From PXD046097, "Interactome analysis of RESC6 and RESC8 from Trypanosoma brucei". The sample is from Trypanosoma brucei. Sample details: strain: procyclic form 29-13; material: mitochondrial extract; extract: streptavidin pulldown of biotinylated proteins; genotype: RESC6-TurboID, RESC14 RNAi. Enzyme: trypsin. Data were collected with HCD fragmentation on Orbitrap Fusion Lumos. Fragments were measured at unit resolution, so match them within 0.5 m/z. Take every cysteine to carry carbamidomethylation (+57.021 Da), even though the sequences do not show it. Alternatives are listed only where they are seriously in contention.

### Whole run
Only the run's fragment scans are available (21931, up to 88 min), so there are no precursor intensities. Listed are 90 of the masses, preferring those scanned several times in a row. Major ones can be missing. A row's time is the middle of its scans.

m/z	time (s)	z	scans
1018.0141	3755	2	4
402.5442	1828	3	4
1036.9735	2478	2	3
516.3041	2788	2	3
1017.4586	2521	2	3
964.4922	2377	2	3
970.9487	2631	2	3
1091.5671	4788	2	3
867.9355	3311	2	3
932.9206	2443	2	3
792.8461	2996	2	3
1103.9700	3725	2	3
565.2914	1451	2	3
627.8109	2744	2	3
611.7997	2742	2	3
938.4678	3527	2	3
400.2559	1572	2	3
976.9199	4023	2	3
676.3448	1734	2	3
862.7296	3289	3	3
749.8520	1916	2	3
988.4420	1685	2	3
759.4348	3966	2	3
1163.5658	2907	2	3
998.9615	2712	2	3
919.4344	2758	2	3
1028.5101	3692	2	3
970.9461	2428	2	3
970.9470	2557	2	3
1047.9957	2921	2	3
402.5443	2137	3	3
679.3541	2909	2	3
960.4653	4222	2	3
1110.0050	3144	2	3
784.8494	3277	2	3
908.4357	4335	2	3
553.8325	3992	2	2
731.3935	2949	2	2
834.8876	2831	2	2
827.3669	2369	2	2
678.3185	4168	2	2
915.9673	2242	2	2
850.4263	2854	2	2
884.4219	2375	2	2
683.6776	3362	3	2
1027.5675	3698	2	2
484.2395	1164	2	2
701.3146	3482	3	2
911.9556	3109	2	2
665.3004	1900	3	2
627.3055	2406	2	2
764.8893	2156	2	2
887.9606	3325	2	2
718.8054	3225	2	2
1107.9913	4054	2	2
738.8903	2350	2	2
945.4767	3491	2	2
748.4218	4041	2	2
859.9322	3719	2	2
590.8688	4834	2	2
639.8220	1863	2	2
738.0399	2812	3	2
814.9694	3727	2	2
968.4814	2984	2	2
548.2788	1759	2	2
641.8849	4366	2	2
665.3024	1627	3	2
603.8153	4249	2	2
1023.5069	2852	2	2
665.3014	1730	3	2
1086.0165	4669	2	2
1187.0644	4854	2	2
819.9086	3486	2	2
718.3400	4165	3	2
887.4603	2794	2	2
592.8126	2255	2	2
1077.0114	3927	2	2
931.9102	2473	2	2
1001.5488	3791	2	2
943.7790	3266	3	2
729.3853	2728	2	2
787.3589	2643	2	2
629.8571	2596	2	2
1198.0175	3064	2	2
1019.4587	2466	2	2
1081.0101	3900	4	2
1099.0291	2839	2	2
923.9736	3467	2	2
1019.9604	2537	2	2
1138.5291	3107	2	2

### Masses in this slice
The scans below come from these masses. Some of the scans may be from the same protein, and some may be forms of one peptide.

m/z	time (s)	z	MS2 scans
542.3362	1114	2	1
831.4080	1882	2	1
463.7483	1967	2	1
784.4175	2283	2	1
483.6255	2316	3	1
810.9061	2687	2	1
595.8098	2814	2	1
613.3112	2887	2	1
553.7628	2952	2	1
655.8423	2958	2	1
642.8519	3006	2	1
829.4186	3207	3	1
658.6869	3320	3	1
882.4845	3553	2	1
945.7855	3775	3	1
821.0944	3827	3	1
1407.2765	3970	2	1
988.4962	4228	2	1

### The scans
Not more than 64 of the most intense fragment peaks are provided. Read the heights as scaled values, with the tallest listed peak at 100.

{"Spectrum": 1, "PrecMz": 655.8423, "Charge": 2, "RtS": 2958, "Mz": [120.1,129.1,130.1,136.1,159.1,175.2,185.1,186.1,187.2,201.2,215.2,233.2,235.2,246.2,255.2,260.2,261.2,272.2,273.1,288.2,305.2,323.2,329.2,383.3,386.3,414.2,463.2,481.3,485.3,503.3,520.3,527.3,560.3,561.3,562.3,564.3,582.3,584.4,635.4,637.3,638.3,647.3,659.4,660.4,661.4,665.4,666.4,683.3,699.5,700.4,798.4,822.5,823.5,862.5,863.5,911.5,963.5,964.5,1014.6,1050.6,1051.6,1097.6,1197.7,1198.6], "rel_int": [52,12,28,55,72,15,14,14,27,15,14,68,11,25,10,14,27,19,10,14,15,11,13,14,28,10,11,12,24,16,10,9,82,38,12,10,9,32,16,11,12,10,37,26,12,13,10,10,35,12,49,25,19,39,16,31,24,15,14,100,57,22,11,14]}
Ion assignments: {"175.2": "y1", "272.2": "y2", "329.2": "y3", "386.3": "y4", "485.3": "y5", "584.4": "y6", "699.5": "y7", "862.5": "y8", "963.5": "y9", "1050.6": "y10", "1197.7": "y11", "261.2": "b2", "255.2": "y2-NH3", "233.2": "a2", "120.1": "imm. F", "136.1": "imm. Y", "700.4": "y7 isotope", "863.5": "y8 isotope", "1051.6": "y10 isotope"}
Proposed sequence: LFSTYDVVGGPR
Confidence: 99%

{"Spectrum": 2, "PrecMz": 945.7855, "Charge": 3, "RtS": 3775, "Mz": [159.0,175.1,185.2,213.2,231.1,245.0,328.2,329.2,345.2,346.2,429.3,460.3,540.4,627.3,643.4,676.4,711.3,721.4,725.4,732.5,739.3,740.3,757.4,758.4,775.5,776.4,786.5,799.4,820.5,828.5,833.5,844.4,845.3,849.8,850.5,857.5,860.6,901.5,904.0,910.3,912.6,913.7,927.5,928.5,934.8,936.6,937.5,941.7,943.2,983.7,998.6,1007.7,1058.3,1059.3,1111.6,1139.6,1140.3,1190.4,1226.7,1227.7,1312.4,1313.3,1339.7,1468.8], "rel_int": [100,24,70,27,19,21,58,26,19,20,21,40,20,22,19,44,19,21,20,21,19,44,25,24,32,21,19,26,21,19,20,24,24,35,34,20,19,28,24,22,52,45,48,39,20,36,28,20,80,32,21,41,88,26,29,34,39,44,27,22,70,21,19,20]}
Ion assignments: {"175.1": "y1", "460.3": "y4", "676.4": "y6", "775.5": "y7", "912.6": "y8", "983.7": "y9", "1111.6": "y10", "1226.7": "y11", "1339.7": "y12", "1468.8": "y13", "799.4": "y14++", "849.8": "y15++", "943.2": "y16++", "1007.7": "y17++", "1058.3": "y18++", "1139.6": "y19++", "1190.4": "y20++", "1312.4": "y22++", "213.2": "b2", "328.2": "b3", "721.4": "b6", "757.4": "y7-H2O", "998.6": "y17-H2O++", "185.2": "a2", "429.3": "a4", "159.0": "imm. W", "776.4": "y7 isotope", "1227.7": "y11 isotope"}
Proposed sequence: VLDETYTEWTEELDQAHVTDAITR
Confidence: 99%

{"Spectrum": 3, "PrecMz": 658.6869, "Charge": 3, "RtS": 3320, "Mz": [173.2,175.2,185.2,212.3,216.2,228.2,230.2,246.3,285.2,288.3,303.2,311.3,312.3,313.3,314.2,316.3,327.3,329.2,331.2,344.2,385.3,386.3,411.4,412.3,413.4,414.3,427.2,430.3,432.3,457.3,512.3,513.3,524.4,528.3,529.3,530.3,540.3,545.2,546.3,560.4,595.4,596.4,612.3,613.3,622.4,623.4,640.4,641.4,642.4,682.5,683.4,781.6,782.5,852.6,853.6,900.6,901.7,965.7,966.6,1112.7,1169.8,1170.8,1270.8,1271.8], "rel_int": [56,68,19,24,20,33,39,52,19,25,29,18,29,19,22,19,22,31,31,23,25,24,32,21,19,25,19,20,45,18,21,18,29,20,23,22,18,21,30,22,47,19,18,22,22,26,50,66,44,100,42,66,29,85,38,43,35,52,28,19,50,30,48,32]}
Ion assignments: {"175.2": "y1", "312.3": "y2", "411.4": "y3", "524.4": "y4", "595.4": "y5", "682.5": "y6", "781.6": "y7", "852.6": "y8", "965.7": "y9", "1112.7": "y10", "1169.8": "y11", "1270.8": "y12", "173.2": "b2", "900.6": "b19++", "329.2": "b4-H2O", "457.3": "b6-H2O", "596.4": "y5 isotope", "683.4": "y6 isotope", "853.6": "y8 isotope", "966.6": "y9 isotope", "1170.8": "y11 isotope", "1271.8": "y12 isotope"}
Proposed sequence: TASSGATQTGFLAVSALVHR
Confidence: 99%

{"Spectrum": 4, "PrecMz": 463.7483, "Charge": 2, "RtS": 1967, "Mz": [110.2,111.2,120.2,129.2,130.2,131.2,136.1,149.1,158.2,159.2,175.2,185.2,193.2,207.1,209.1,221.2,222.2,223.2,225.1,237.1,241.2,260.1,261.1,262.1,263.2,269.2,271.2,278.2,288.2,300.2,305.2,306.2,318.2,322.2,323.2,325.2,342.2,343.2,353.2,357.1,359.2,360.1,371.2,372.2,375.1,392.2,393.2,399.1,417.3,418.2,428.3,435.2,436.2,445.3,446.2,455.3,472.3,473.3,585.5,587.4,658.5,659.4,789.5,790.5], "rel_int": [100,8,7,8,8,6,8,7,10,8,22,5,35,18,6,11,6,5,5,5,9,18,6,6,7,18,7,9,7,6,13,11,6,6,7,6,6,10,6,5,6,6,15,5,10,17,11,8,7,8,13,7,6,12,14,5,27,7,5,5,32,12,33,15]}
Ion assignments: {"175.2": "y1", "288.2": "y2", "359.2": "y3", "472.3": "y4", "587.4": "y5", "658.5": "y6", "789.5": "y7", "269.2": "b2", "158.2": "y1-NH3", "271.2": "y2-NH3", "342.2": "y3-NH3", "322.2": "b3-H2O", "241.2": "a2", "473.3": "y4 isotope", "659.4": "y6 isotope", "790.5": "y7 isotope"}
Proposed sequence: HMADLALR
Confidence: 99%

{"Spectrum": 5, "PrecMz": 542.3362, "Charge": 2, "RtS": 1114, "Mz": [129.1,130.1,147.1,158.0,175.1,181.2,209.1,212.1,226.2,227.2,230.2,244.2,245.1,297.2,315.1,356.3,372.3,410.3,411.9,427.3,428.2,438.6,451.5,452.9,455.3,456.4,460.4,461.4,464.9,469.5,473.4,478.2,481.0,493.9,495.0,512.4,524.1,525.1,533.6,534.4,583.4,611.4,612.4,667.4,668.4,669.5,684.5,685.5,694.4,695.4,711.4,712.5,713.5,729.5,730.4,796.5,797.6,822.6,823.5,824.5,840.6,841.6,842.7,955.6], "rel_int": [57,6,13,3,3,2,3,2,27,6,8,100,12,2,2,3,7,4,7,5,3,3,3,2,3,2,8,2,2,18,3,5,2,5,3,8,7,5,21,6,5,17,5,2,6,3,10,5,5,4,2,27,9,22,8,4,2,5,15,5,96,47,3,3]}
Ion assignments: {"175.1": "y1", "684.5": "y6", "840.6": "y7", "955.6": "y8", "244.2": "b2", "796.5": "b7", "158.0": "y1-NH3", "823.5": "y7-NH3", "469.5": "y8-H2O++", "226.2": "b2-H2O", "372.3": "a3", "533.6": "parent-H2O++", "685.5": "y6 isotope", "797.6": "b7 isotope", "824.5": "y7-NH3 isotope", "841.6": "y7 isotope"}
Proposed sequence: QDRLAVLLR
Confidence: 95%

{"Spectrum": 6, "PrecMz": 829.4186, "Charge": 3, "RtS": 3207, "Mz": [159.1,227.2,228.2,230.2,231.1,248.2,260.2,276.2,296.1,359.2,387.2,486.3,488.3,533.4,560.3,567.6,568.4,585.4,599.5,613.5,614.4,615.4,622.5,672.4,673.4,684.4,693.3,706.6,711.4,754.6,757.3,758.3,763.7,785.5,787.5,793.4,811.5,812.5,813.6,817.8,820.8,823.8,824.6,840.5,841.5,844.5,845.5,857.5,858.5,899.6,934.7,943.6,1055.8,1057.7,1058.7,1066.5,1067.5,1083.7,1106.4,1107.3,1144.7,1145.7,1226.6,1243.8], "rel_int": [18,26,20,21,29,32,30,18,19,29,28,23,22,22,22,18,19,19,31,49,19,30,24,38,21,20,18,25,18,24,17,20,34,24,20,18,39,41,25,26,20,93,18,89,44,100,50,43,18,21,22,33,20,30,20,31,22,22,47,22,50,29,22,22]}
Ion assignments: {"260.2": "y2", "359.2": "y3", "488.3": "y4", "672.4": "y6", "787.5": "y7", "844.5": "y8", "943.6": "y9", "1057.7": "y10", "1144.7": "y11", "1243.8": "y12", "1106.4": "y20++", "276.2": "b2", "857.5": "b7", "1083.7": "b9", "615.4": "b5-NH3", "711.4": "b6-H2O", "1066.5": "b9-NH3", "706.6": "b12-H2O++", "934.7": "b17-H2O++", "1055.8": "b19-H2O++", "248.2": "a2", "622.5": "y12++ or b10++", "1226.6": "b10-NH3 or y12-NH3", "823.8": "parent-H2O+++", "673.4": "y6 isotope", "845.5": "y8 isotope", "858.5": "b7 isotope", "1058.7": "y10 isotope", "1067.5": "b9-NH3 isotope", "1145.7": "y11 isotope"}
Proposed sequence: QFAERPQPECVSNVGDALEVLK
Confidence: 99%

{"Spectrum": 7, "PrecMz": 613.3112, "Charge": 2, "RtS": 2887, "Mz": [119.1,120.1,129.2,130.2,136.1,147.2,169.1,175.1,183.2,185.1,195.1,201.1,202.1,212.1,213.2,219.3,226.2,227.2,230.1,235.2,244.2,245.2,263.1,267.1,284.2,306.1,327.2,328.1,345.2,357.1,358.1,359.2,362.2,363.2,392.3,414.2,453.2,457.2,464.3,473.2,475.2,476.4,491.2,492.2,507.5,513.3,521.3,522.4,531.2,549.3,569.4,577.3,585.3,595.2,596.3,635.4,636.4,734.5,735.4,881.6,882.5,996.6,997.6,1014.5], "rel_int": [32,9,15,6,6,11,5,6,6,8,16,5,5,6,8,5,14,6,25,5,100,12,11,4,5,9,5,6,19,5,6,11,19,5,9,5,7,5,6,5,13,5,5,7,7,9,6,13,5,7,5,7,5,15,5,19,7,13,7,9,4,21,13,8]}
Ion assignments: {"147.2": "y1", "244.2": "y2", "359.2": "y3", "522.4": "y4", "635.4": "y5", "734.5": "y6", "881.6": "y7", "996.6": "y8", "230.1": "b2", "345.2": "b3", "492.2": "b4", "129.2": "y1-H2O", "226.2": "y2-H2O", "212.1": "b2-H2O", "213.2": "b2-NH3", "327.2": "b3-H2O", "328.1": "b3-NH3", "475.2": "b4-NH3", "202.1": "a2", "464.3": "a4", "120.1": "imm. F", "136.1": "imm. Y", "476.4": "b4-NH3 isotope", "636.4": "y5 isotope", "735.4": "y6 isotope", "882.5": "y7 isotope", "997.6": "y8 isotope"}
Proposed sequence: TQDFVLYDPK
Confidence: 99%

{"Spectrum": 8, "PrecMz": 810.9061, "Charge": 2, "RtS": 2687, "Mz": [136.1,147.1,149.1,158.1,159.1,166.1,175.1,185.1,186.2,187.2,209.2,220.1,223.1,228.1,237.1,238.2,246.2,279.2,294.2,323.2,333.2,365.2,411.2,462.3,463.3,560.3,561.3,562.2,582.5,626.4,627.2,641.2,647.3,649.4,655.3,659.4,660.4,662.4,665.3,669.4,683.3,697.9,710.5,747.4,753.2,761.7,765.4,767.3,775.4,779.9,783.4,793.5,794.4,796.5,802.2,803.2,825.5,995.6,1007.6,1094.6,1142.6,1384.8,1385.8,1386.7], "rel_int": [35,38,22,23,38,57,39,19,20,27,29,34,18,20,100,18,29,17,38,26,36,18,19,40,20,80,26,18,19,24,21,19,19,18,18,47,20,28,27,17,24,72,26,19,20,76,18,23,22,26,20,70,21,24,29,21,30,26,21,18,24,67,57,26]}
Ion assignments: {"147.1": "y1", "333.2": "y3", "462.3": "y4", "662.4": "y6", "825.5": "y7", "995.6": "y9", "1142.6": "y10", "1384.8": "y13", "761.7": "y14++", "237.1": "b2", "294.2": "b3", "365.2": "b4", "626.4": "b6", "683.3": "b7", "796.5": "b8", "665.3": "b7-H2O", "209.2": "a2", "802.2": "parent-H2O++", "136.1": "imm. Y", "1385.8": "y13 isotope"}
Proposed sequence: VHGANFGIYSIEGEK
Confidence: 99%

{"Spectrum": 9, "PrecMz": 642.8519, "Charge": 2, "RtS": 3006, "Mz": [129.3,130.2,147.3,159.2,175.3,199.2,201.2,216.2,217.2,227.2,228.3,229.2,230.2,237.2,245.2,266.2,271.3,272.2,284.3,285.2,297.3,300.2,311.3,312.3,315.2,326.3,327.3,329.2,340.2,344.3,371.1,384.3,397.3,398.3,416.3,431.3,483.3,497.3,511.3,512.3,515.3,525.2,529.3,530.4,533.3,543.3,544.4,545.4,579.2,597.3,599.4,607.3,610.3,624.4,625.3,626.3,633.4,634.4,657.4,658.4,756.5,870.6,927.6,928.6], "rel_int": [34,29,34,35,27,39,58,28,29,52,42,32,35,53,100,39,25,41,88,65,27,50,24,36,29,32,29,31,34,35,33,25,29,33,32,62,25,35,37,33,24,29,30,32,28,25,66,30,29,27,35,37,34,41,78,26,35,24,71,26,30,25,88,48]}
Ion assignments: {"147.3": "y1", "284.3": "y2", "431.3": "y3", "544.4": "y4", "657.4": "y5", "329.2": "y5++", "756.5": "y6", "870.6": "y7", "927.6": "y8", "245.2": "b2", "529.3": "b5", "266.2": "y2-H2O", "340.2": "b3-H2O", "397.3": "b4-H2O", "511.3": "b5-H2O", "610.3": "b6-H2O", "217.2": "a2", "545.4": "y4 isotope", "658.4": "y5 isotope", "928.6": "y8 isotope"}
Proposed sequence: EDIGNVILFHK
Confidence: 99%

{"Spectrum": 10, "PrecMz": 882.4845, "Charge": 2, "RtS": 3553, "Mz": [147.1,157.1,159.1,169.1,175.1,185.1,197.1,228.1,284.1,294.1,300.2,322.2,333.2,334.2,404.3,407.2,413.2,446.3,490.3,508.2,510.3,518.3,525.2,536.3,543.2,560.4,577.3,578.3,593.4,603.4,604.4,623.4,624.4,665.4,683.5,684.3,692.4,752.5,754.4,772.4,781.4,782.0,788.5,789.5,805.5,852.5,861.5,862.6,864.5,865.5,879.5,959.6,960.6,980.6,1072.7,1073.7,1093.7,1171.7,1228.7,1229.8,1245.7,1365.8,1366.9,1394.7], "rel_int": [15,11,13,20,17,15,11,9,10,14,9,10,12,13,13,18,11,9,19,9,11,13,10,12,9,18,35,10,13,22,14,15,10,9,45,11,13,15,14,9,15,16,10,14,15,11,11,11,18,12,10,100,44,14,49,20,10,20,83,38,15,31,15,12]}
Ion assignments: {"577.3": "y5", "862.6": "y7", "959.6": "y8", "1072.7": "y9", "1171.7": "y10", "1228.7": "y11", "1365.8": "y12", "683.5": "y12++", "781.4": "y14++", "300.2": "b3", "536.3": "b5", "593.4": "b6", "692.4": "b7", "805.5": "b8", "157.1": "y1-H2O", "560.4": "y5-NH3", "185.1": "b2-H2O", "518.3": "b5-H2O", "175.1": "y1 or a2", "159.1": "imm. W", "578.3": "y5 isotope", "960.6": "y8 isotope", "1073.7": "y9 isotope", "1229.8": "y11 isotope", "1366.9": "y12 isotope"}
Proposed sequence: TTPVHGVLPWVPGFTR
Confidence: 99%

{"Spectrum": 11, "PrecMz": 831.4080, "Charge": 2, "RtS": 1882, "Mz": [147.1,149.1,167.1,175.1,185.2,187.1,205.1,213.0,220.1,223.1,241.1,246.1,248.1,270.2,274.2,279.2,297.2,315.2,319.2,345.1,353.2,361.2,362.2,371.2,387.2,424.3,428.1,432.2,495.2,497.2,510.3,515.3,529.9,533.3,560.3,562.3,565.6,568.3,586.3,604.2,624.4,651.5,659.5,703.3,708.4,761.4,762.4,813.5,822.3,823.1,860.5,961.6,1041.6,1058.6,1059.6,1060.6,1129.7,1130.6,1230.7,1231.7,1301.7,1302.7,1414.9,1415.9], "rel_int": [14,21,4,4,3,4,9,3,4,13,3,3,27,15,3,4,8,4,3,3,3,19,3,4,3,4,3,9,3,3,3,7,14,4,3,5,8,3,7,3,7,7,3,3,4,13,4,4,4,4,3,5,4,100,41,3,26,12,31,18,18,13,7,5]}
Ion assignments: {"175.1": "y1", "510.3": "y4", "624.4": "y5", "761.4": "y6", "860.5": "y7", "961.6": "y8", "1058.6": "y9", "529.9": "y9++", "1129.7": "y10", "565.6": "y10++", "1230.7": "y11", "1301.7": "y12", "651.5": "y12++", "1414.9": "y13", "248.1": "b2", "361.2": "b3", "432.2": "b4", "533.3": "b5", "604.2": "b6", "1041.6": "y9-NH3", "515.3": "b5-H2O", "586.3": "b6-H2O", "220.1": "a2", "362.2": "b3 isotope", "762.4": "y6 isotope", "1059.6": "y9 isotope", "1130.6": "y10 isotope", "1231.7": "y11 isotope", "1302.7": "y12 isotope", "1415.9": "y13 isotope"}
Proposed sequence: SCLATAPTVHNYATR
Confidence: 99%

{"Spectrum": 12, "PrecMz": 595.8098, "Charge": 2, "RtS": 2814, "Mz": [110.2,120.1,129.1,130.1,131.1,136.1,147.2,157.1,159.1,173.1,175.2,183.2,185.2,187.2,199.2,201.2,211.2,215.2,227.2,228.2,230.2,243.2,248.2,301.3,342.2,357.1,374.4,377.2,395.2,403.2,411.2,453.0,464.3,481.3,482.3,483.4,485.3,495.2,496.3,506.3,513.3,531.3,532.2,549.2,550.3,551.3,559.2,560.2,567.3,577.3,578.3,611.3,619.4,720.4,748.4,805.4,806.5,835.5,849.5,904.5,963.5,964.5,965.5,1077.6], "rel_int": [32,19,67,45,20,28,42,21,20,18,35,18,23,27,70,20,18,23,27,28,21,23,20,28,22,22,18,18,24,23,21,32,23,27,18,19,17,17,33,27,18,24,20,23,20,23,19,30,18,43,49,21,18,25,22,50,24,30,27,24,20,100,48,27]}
Ion assignments: {"175.2": "y1", "377.2": "y3", "506.3": "y4", "619.4": "y5", "720.4": "y6", "849.5": "y7", "964.5": "y8", "1077.6": "y9", "227.2": "b2", "342.2": "b3", "157.1": "y1-H2O", "199.2": "a2", "965.5": "y8 isotope"}
Proposed sequence: ILDETIEAMR
Confidence: 99%

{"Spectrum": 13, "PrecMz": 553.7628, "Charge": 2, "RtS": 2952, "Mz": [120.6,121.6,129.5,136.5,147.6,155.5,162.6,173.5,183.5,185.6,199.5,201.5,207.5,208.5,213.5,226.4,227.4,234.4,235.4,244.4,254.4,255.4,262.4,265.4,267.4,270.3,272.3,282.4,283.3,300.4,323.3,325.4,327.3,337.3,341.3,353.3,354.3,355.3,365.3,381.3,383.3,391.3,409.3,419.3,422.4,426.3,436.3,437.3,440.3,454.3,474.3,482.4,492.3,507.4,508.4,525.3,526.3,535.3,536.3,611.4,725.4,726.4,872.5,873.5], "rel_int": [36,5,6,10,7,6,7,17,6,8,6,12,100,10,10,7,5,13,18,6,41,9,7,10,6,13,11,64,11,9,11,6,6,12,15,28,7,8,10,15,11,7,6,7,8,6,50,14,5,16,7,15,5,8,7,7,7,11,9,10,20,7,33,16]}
Ion assignments: {"381.3": "y3", "482.4": "y4", "611.4": "y5", "725.4": "y6", "872.5": "y7", "726.4": "b6"}
Proposed sequence: SFFNETFSK
Confidence: 99%

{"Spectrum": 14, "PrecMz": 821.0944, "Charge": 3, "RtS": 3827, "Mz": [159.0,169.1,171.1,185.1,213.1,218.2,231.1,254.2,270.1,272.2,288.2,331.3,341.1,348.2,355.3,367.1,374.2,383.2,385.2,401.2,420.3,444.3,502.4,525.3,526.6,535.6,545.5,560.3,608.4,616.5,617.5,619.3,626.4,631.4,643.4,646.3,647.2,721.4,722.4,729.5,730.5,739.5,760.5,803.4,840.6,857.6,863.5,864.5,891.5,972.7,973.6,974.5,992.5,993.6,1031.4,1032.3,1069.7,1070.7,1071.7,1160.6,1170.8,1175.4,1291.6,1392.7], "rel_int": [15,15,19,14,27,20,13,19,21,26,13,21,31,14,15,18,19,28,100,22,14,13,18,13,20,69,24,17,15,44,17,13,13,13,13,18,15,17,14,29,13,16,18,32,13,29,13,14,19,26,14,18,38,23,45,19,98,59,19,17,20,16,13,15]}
Ion assignments: {"218.2": "y2", "331.3": "y3", "444.3": "y4", "545.5": "y5", "616.5": "y6", "729.5": "y7", "857.6": "y8", "972.7": "y9", "1069.7": "y10", "535.6": "y10++", "1170.8": "y11", "1031.4": "y18++", "171.1": "b2", "272.2": "b3", "401.2": "b4", "1160.6": "b10", "1291.6": "b11", "646.3": "b11++", "1392.7": "b12", "840.6": "y8-NH3", "254.2": "b3-H2O", "383.2": "b4-H2O", "617.5": "y6 isotope", "730.5": "y7 isotope", "973.6": "y9 isotope", "1070.7": "y10 isotope"}
Proposed sequence: IGTEPFEKEEMTPDQLATLLAK
Confidence: 99%

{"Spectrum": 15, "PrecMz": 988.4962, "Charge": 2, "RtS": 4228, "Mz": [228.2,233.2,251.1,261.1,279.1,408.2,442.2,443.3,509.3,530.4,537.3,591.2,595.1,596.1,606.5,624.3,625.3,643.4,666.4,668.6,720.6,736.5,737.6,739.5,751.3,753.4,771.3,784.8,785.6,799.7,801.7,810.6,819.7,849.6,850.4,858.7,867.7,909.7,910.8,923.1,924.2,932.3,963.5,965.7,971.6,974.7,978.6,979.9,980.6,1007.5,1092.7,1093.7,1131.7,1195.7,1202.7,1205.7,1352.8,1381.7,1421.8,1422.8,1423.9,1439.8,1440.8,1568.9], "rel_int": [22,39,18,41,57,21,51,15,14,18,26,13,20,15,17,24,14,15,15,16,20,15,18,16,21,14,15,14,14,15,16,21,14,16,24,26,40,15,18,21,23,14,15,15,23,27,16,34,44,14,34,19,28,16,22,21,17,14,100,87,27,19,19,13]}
Ion assignments: nothing assigned
Proposed sequence: unidentified

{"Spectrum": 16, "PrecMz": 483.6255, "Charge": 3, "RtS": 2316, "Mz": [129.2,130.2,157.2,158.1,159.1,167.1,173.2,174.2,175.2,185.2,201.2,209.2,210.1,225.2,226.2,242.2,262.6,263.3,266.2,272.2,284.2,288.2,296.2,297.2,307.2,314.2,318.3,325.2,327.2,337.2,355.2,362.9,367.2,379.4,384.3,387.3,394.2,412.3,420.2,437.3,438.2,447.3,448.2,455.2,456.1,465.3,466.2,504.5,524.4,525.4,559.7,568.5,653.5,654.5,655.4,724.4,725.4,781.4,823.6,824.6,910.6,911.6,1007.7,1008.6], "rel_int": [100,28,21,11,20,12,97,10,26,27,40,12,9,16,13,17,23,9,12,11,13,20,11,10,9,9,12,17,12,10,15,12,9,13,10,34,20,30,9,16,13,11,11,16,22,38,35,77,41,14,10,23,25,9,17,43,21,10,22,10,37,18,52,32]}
Ion assignments: {"175.2": "y1", "288.2": "y2", "387.3": "y3", "524.4": "y4", "653.5": "y5", "327.2": "y5++", "724.4": "y6", "362.9": "y6++", "823.6": "y7", "412.3": "y7++", "910.6": "y8", "456.1": "y8++", "1007.7": "y9", "504.5": "y9++", "568.5": "y10++", "201.2": "b2", "314.2": "b3", "157.2": "y1-H2O", "173.2": "a2", "525.4": "y4 isotope", "654.5": "y5 isotope", "824.6": "y7 isotope", "911.6": "y8 isotope", "1008.6": "y9 isotope"}
Proposed sequence: SLIKPSVAEHVLR
Confidence: 99%

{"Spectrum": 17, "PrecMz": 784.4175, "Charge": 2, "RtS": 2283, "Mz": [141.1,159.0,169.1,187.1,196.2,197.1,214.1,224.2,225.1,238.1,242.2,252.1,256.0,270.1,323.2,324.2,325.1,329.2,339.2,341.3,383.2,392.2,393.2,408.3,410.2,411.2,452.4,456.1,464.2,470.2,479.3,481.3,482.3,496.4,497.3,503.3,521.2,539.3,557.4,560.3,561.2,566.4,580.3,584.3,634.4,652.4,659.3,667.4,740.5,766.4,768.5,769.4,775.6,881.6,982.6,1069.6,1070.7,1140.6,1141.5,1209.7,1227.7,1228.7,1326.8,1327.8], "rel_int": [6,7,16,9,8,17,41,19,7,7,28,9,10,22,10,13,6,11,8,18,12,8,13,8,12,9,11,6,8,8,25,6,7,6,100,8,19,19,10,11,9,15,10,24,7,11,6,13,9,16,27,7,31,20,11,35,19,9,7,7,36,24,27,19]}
Ion assignments: {"392.2": "y4", "479.3": "y5", "580.3": "y6", "667.4": "y7", "768.5": "y8", "881.6": "y9", "982.6": "y10", "1069.6": "y11", "1140.6": "y12", "1227.7": "y13", "1326.8": "y14", "242.2": "b2", "341.3": "b3", "187.1": "y2-NH3", "1209.7": "y13-H2O", "224.2": "b2-H2O", "323.2": "b3-H2O", "324.2": "b3-NH3", "481.3": "b5-H2O", "482.3": "b5-NH3", "214.1": "a2", "775.6": "parent-H2O++", "769.4": "y8 isotope", "1070.7": "y11 isotope", "1141.5": "y12 isotope", "1228.7": "y13 isotope", "1327.8": "y14 isotope"}
Proposed sequence: QLVSASTLTSTSTSGK
Confidence: 99%

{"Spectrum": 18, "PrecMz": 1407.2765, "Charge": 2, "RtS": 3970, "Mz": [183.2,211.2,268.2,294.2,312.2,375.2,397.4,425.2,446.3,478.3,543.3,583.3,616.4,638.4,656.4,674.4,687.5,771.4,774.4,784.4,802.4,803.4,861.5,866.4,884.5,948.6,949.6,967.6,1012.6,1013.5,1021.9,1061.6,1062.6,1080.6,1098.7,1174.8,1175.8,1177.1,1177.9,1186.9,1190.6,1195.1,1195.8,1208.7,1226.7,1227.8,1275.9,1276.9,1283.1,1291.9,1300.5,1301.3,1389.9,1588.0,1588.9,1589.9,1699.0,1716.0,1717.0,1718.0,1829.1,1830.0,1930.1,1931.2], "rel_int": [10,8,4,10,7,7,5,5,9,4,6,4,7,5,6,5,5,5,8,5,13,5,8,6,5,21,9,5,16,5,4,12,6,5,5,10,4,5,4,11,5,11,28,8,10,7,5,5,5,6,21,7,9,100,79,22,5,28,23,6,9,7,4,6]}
Ion assignments: {"375.2": "y3", "446.3": "y4", "616.4": "y6", "687.5": "y7", "774.4": "y8", "861.5": "y9", "948.6": "y10", "1061.6": "y11", "1174.8": "y12", "1275.9": "y13", "1389.9": "y14", "1588.0": "y16", "1716.0": "y17", "1829.1": "y18", "1930.1": "y19", "1195.1": "y24++", "1300.5": "y26++", "312.2": "b3", "425.2": "b4", "884.5": "b9", "1098.7": "b11", "1226.7": "b12", "1699.0": "y17-NH3", "294.2": "b3-H2O", "866.4": "b9-H2O", "967.6": "b10-H2O", "1080.6": "b11-H2O", "1208.7": "b12-H2O", "397.4": "a4", "949.6": "y10 isotope", "1062.6": "y11 isotope", "1175.8": "y12 isotope", "1227.8": "b12 isotope", "1276.9": "y13 isotope", "1588.9": "y16 isotope", "1717.0": "y17 isotope", "1830.0": "y18 isotope", "1931.2": "y19 isotope"}
Proposed sequence: LTPLPSTSSTLQPTNTLLSSSAGIASLR
Confidence: 99%

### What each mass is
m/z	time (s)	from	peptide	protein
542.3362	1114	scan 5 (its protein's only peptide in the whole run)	QDRLAVLLR	Uncharacterized protein (Q382Z2) (rests on one peptide)
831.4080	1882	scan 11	SCLATAPTVHNYATR	Tb08.26E13.370
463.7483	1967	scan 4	HMADLALR	Tb08.26E13.370
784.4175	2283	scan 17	QLVSASTLTSTSTSGK	Tb08.26E13.370
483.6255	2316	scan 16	SLIKPSVAEHVLR	Endonuclease/exonuclease/phosphatase domain-containing protein (Q38FG5)
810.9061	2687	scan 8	VHGANFGIYSIEGEK	REL2
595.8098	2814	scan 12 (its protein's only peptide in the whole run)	ILDETIEAMR	Uncharacterized protein (Q584P8) (rests on one peptide)
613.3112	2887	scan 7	TQDFVLYDPK	Endonuclease/exonuclease/phosphatase domain-containing protein (Q38FG5)
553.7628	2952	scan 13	SFFNETFSK	Endonuclease/exonuclease/phosphatase domain-containing protein (Q38FG5)
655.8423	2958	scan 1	LFSTYDVVGGPR	Endonuclease/exonuclease/phosphatase domain-containing protein (Q38FG5)
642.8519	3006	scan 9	EDIGNVILFHK	Endonuclease/exonuclease/phosphatase domain-containing protein (Q38FG5)
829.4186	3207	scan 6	QFAERPQPECVSNVGDALEVLK	Flagellar Member 7 (Q380Z7)
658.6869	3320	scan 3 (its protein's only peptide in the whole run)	TASSGATQTGFLAVSALVHR	DNA ligase, putative (Q384Z5) (rests on one peptide)
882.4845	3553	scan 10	TTPVHGVLPWVPGFTR	Endonuclease/exonuclease/phosphatase domain-containing protein (Q38FG5)
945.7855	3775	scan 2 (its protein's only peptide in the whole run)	VLDETYTEWTEELDQAHVTDAITR	Tb04.26G5.190 (rests on one peptide)
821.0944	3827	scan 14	IGTEPFEKEEMTPDQLATLLAK	REL2
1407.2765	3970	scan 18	LTPLPSTSSTLQPTNTLLSSSAGIASLR	Tb08.26E13.370
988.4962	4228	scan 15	no label	-

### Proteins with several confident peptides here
- Scans 1, 7, 9, 10, 13 and 16: 6 peptides of Endonuclease/exonuclease/phosphatase domain-containing protein (Tb09.160.2280, Q38FG5). These scans cover residues 28-40, 112-127, 179-187, 228-238, 340-351 and 468-477 of its 531 residues.
- Scans 4, 11, 17 and 18: 4 peptides of Uncharacterized protein (Tb08.26E13.370, Q57X13). These scans cover residues 31-74, 168-182 and 322-329 of its 368 residues.
- Scans 8 and 14: 2 peptides of RNA-editing ligase 2, mitochondrial (REL2, P86925). These scans cover residues 58-72 and 341-362 of its 416 residues.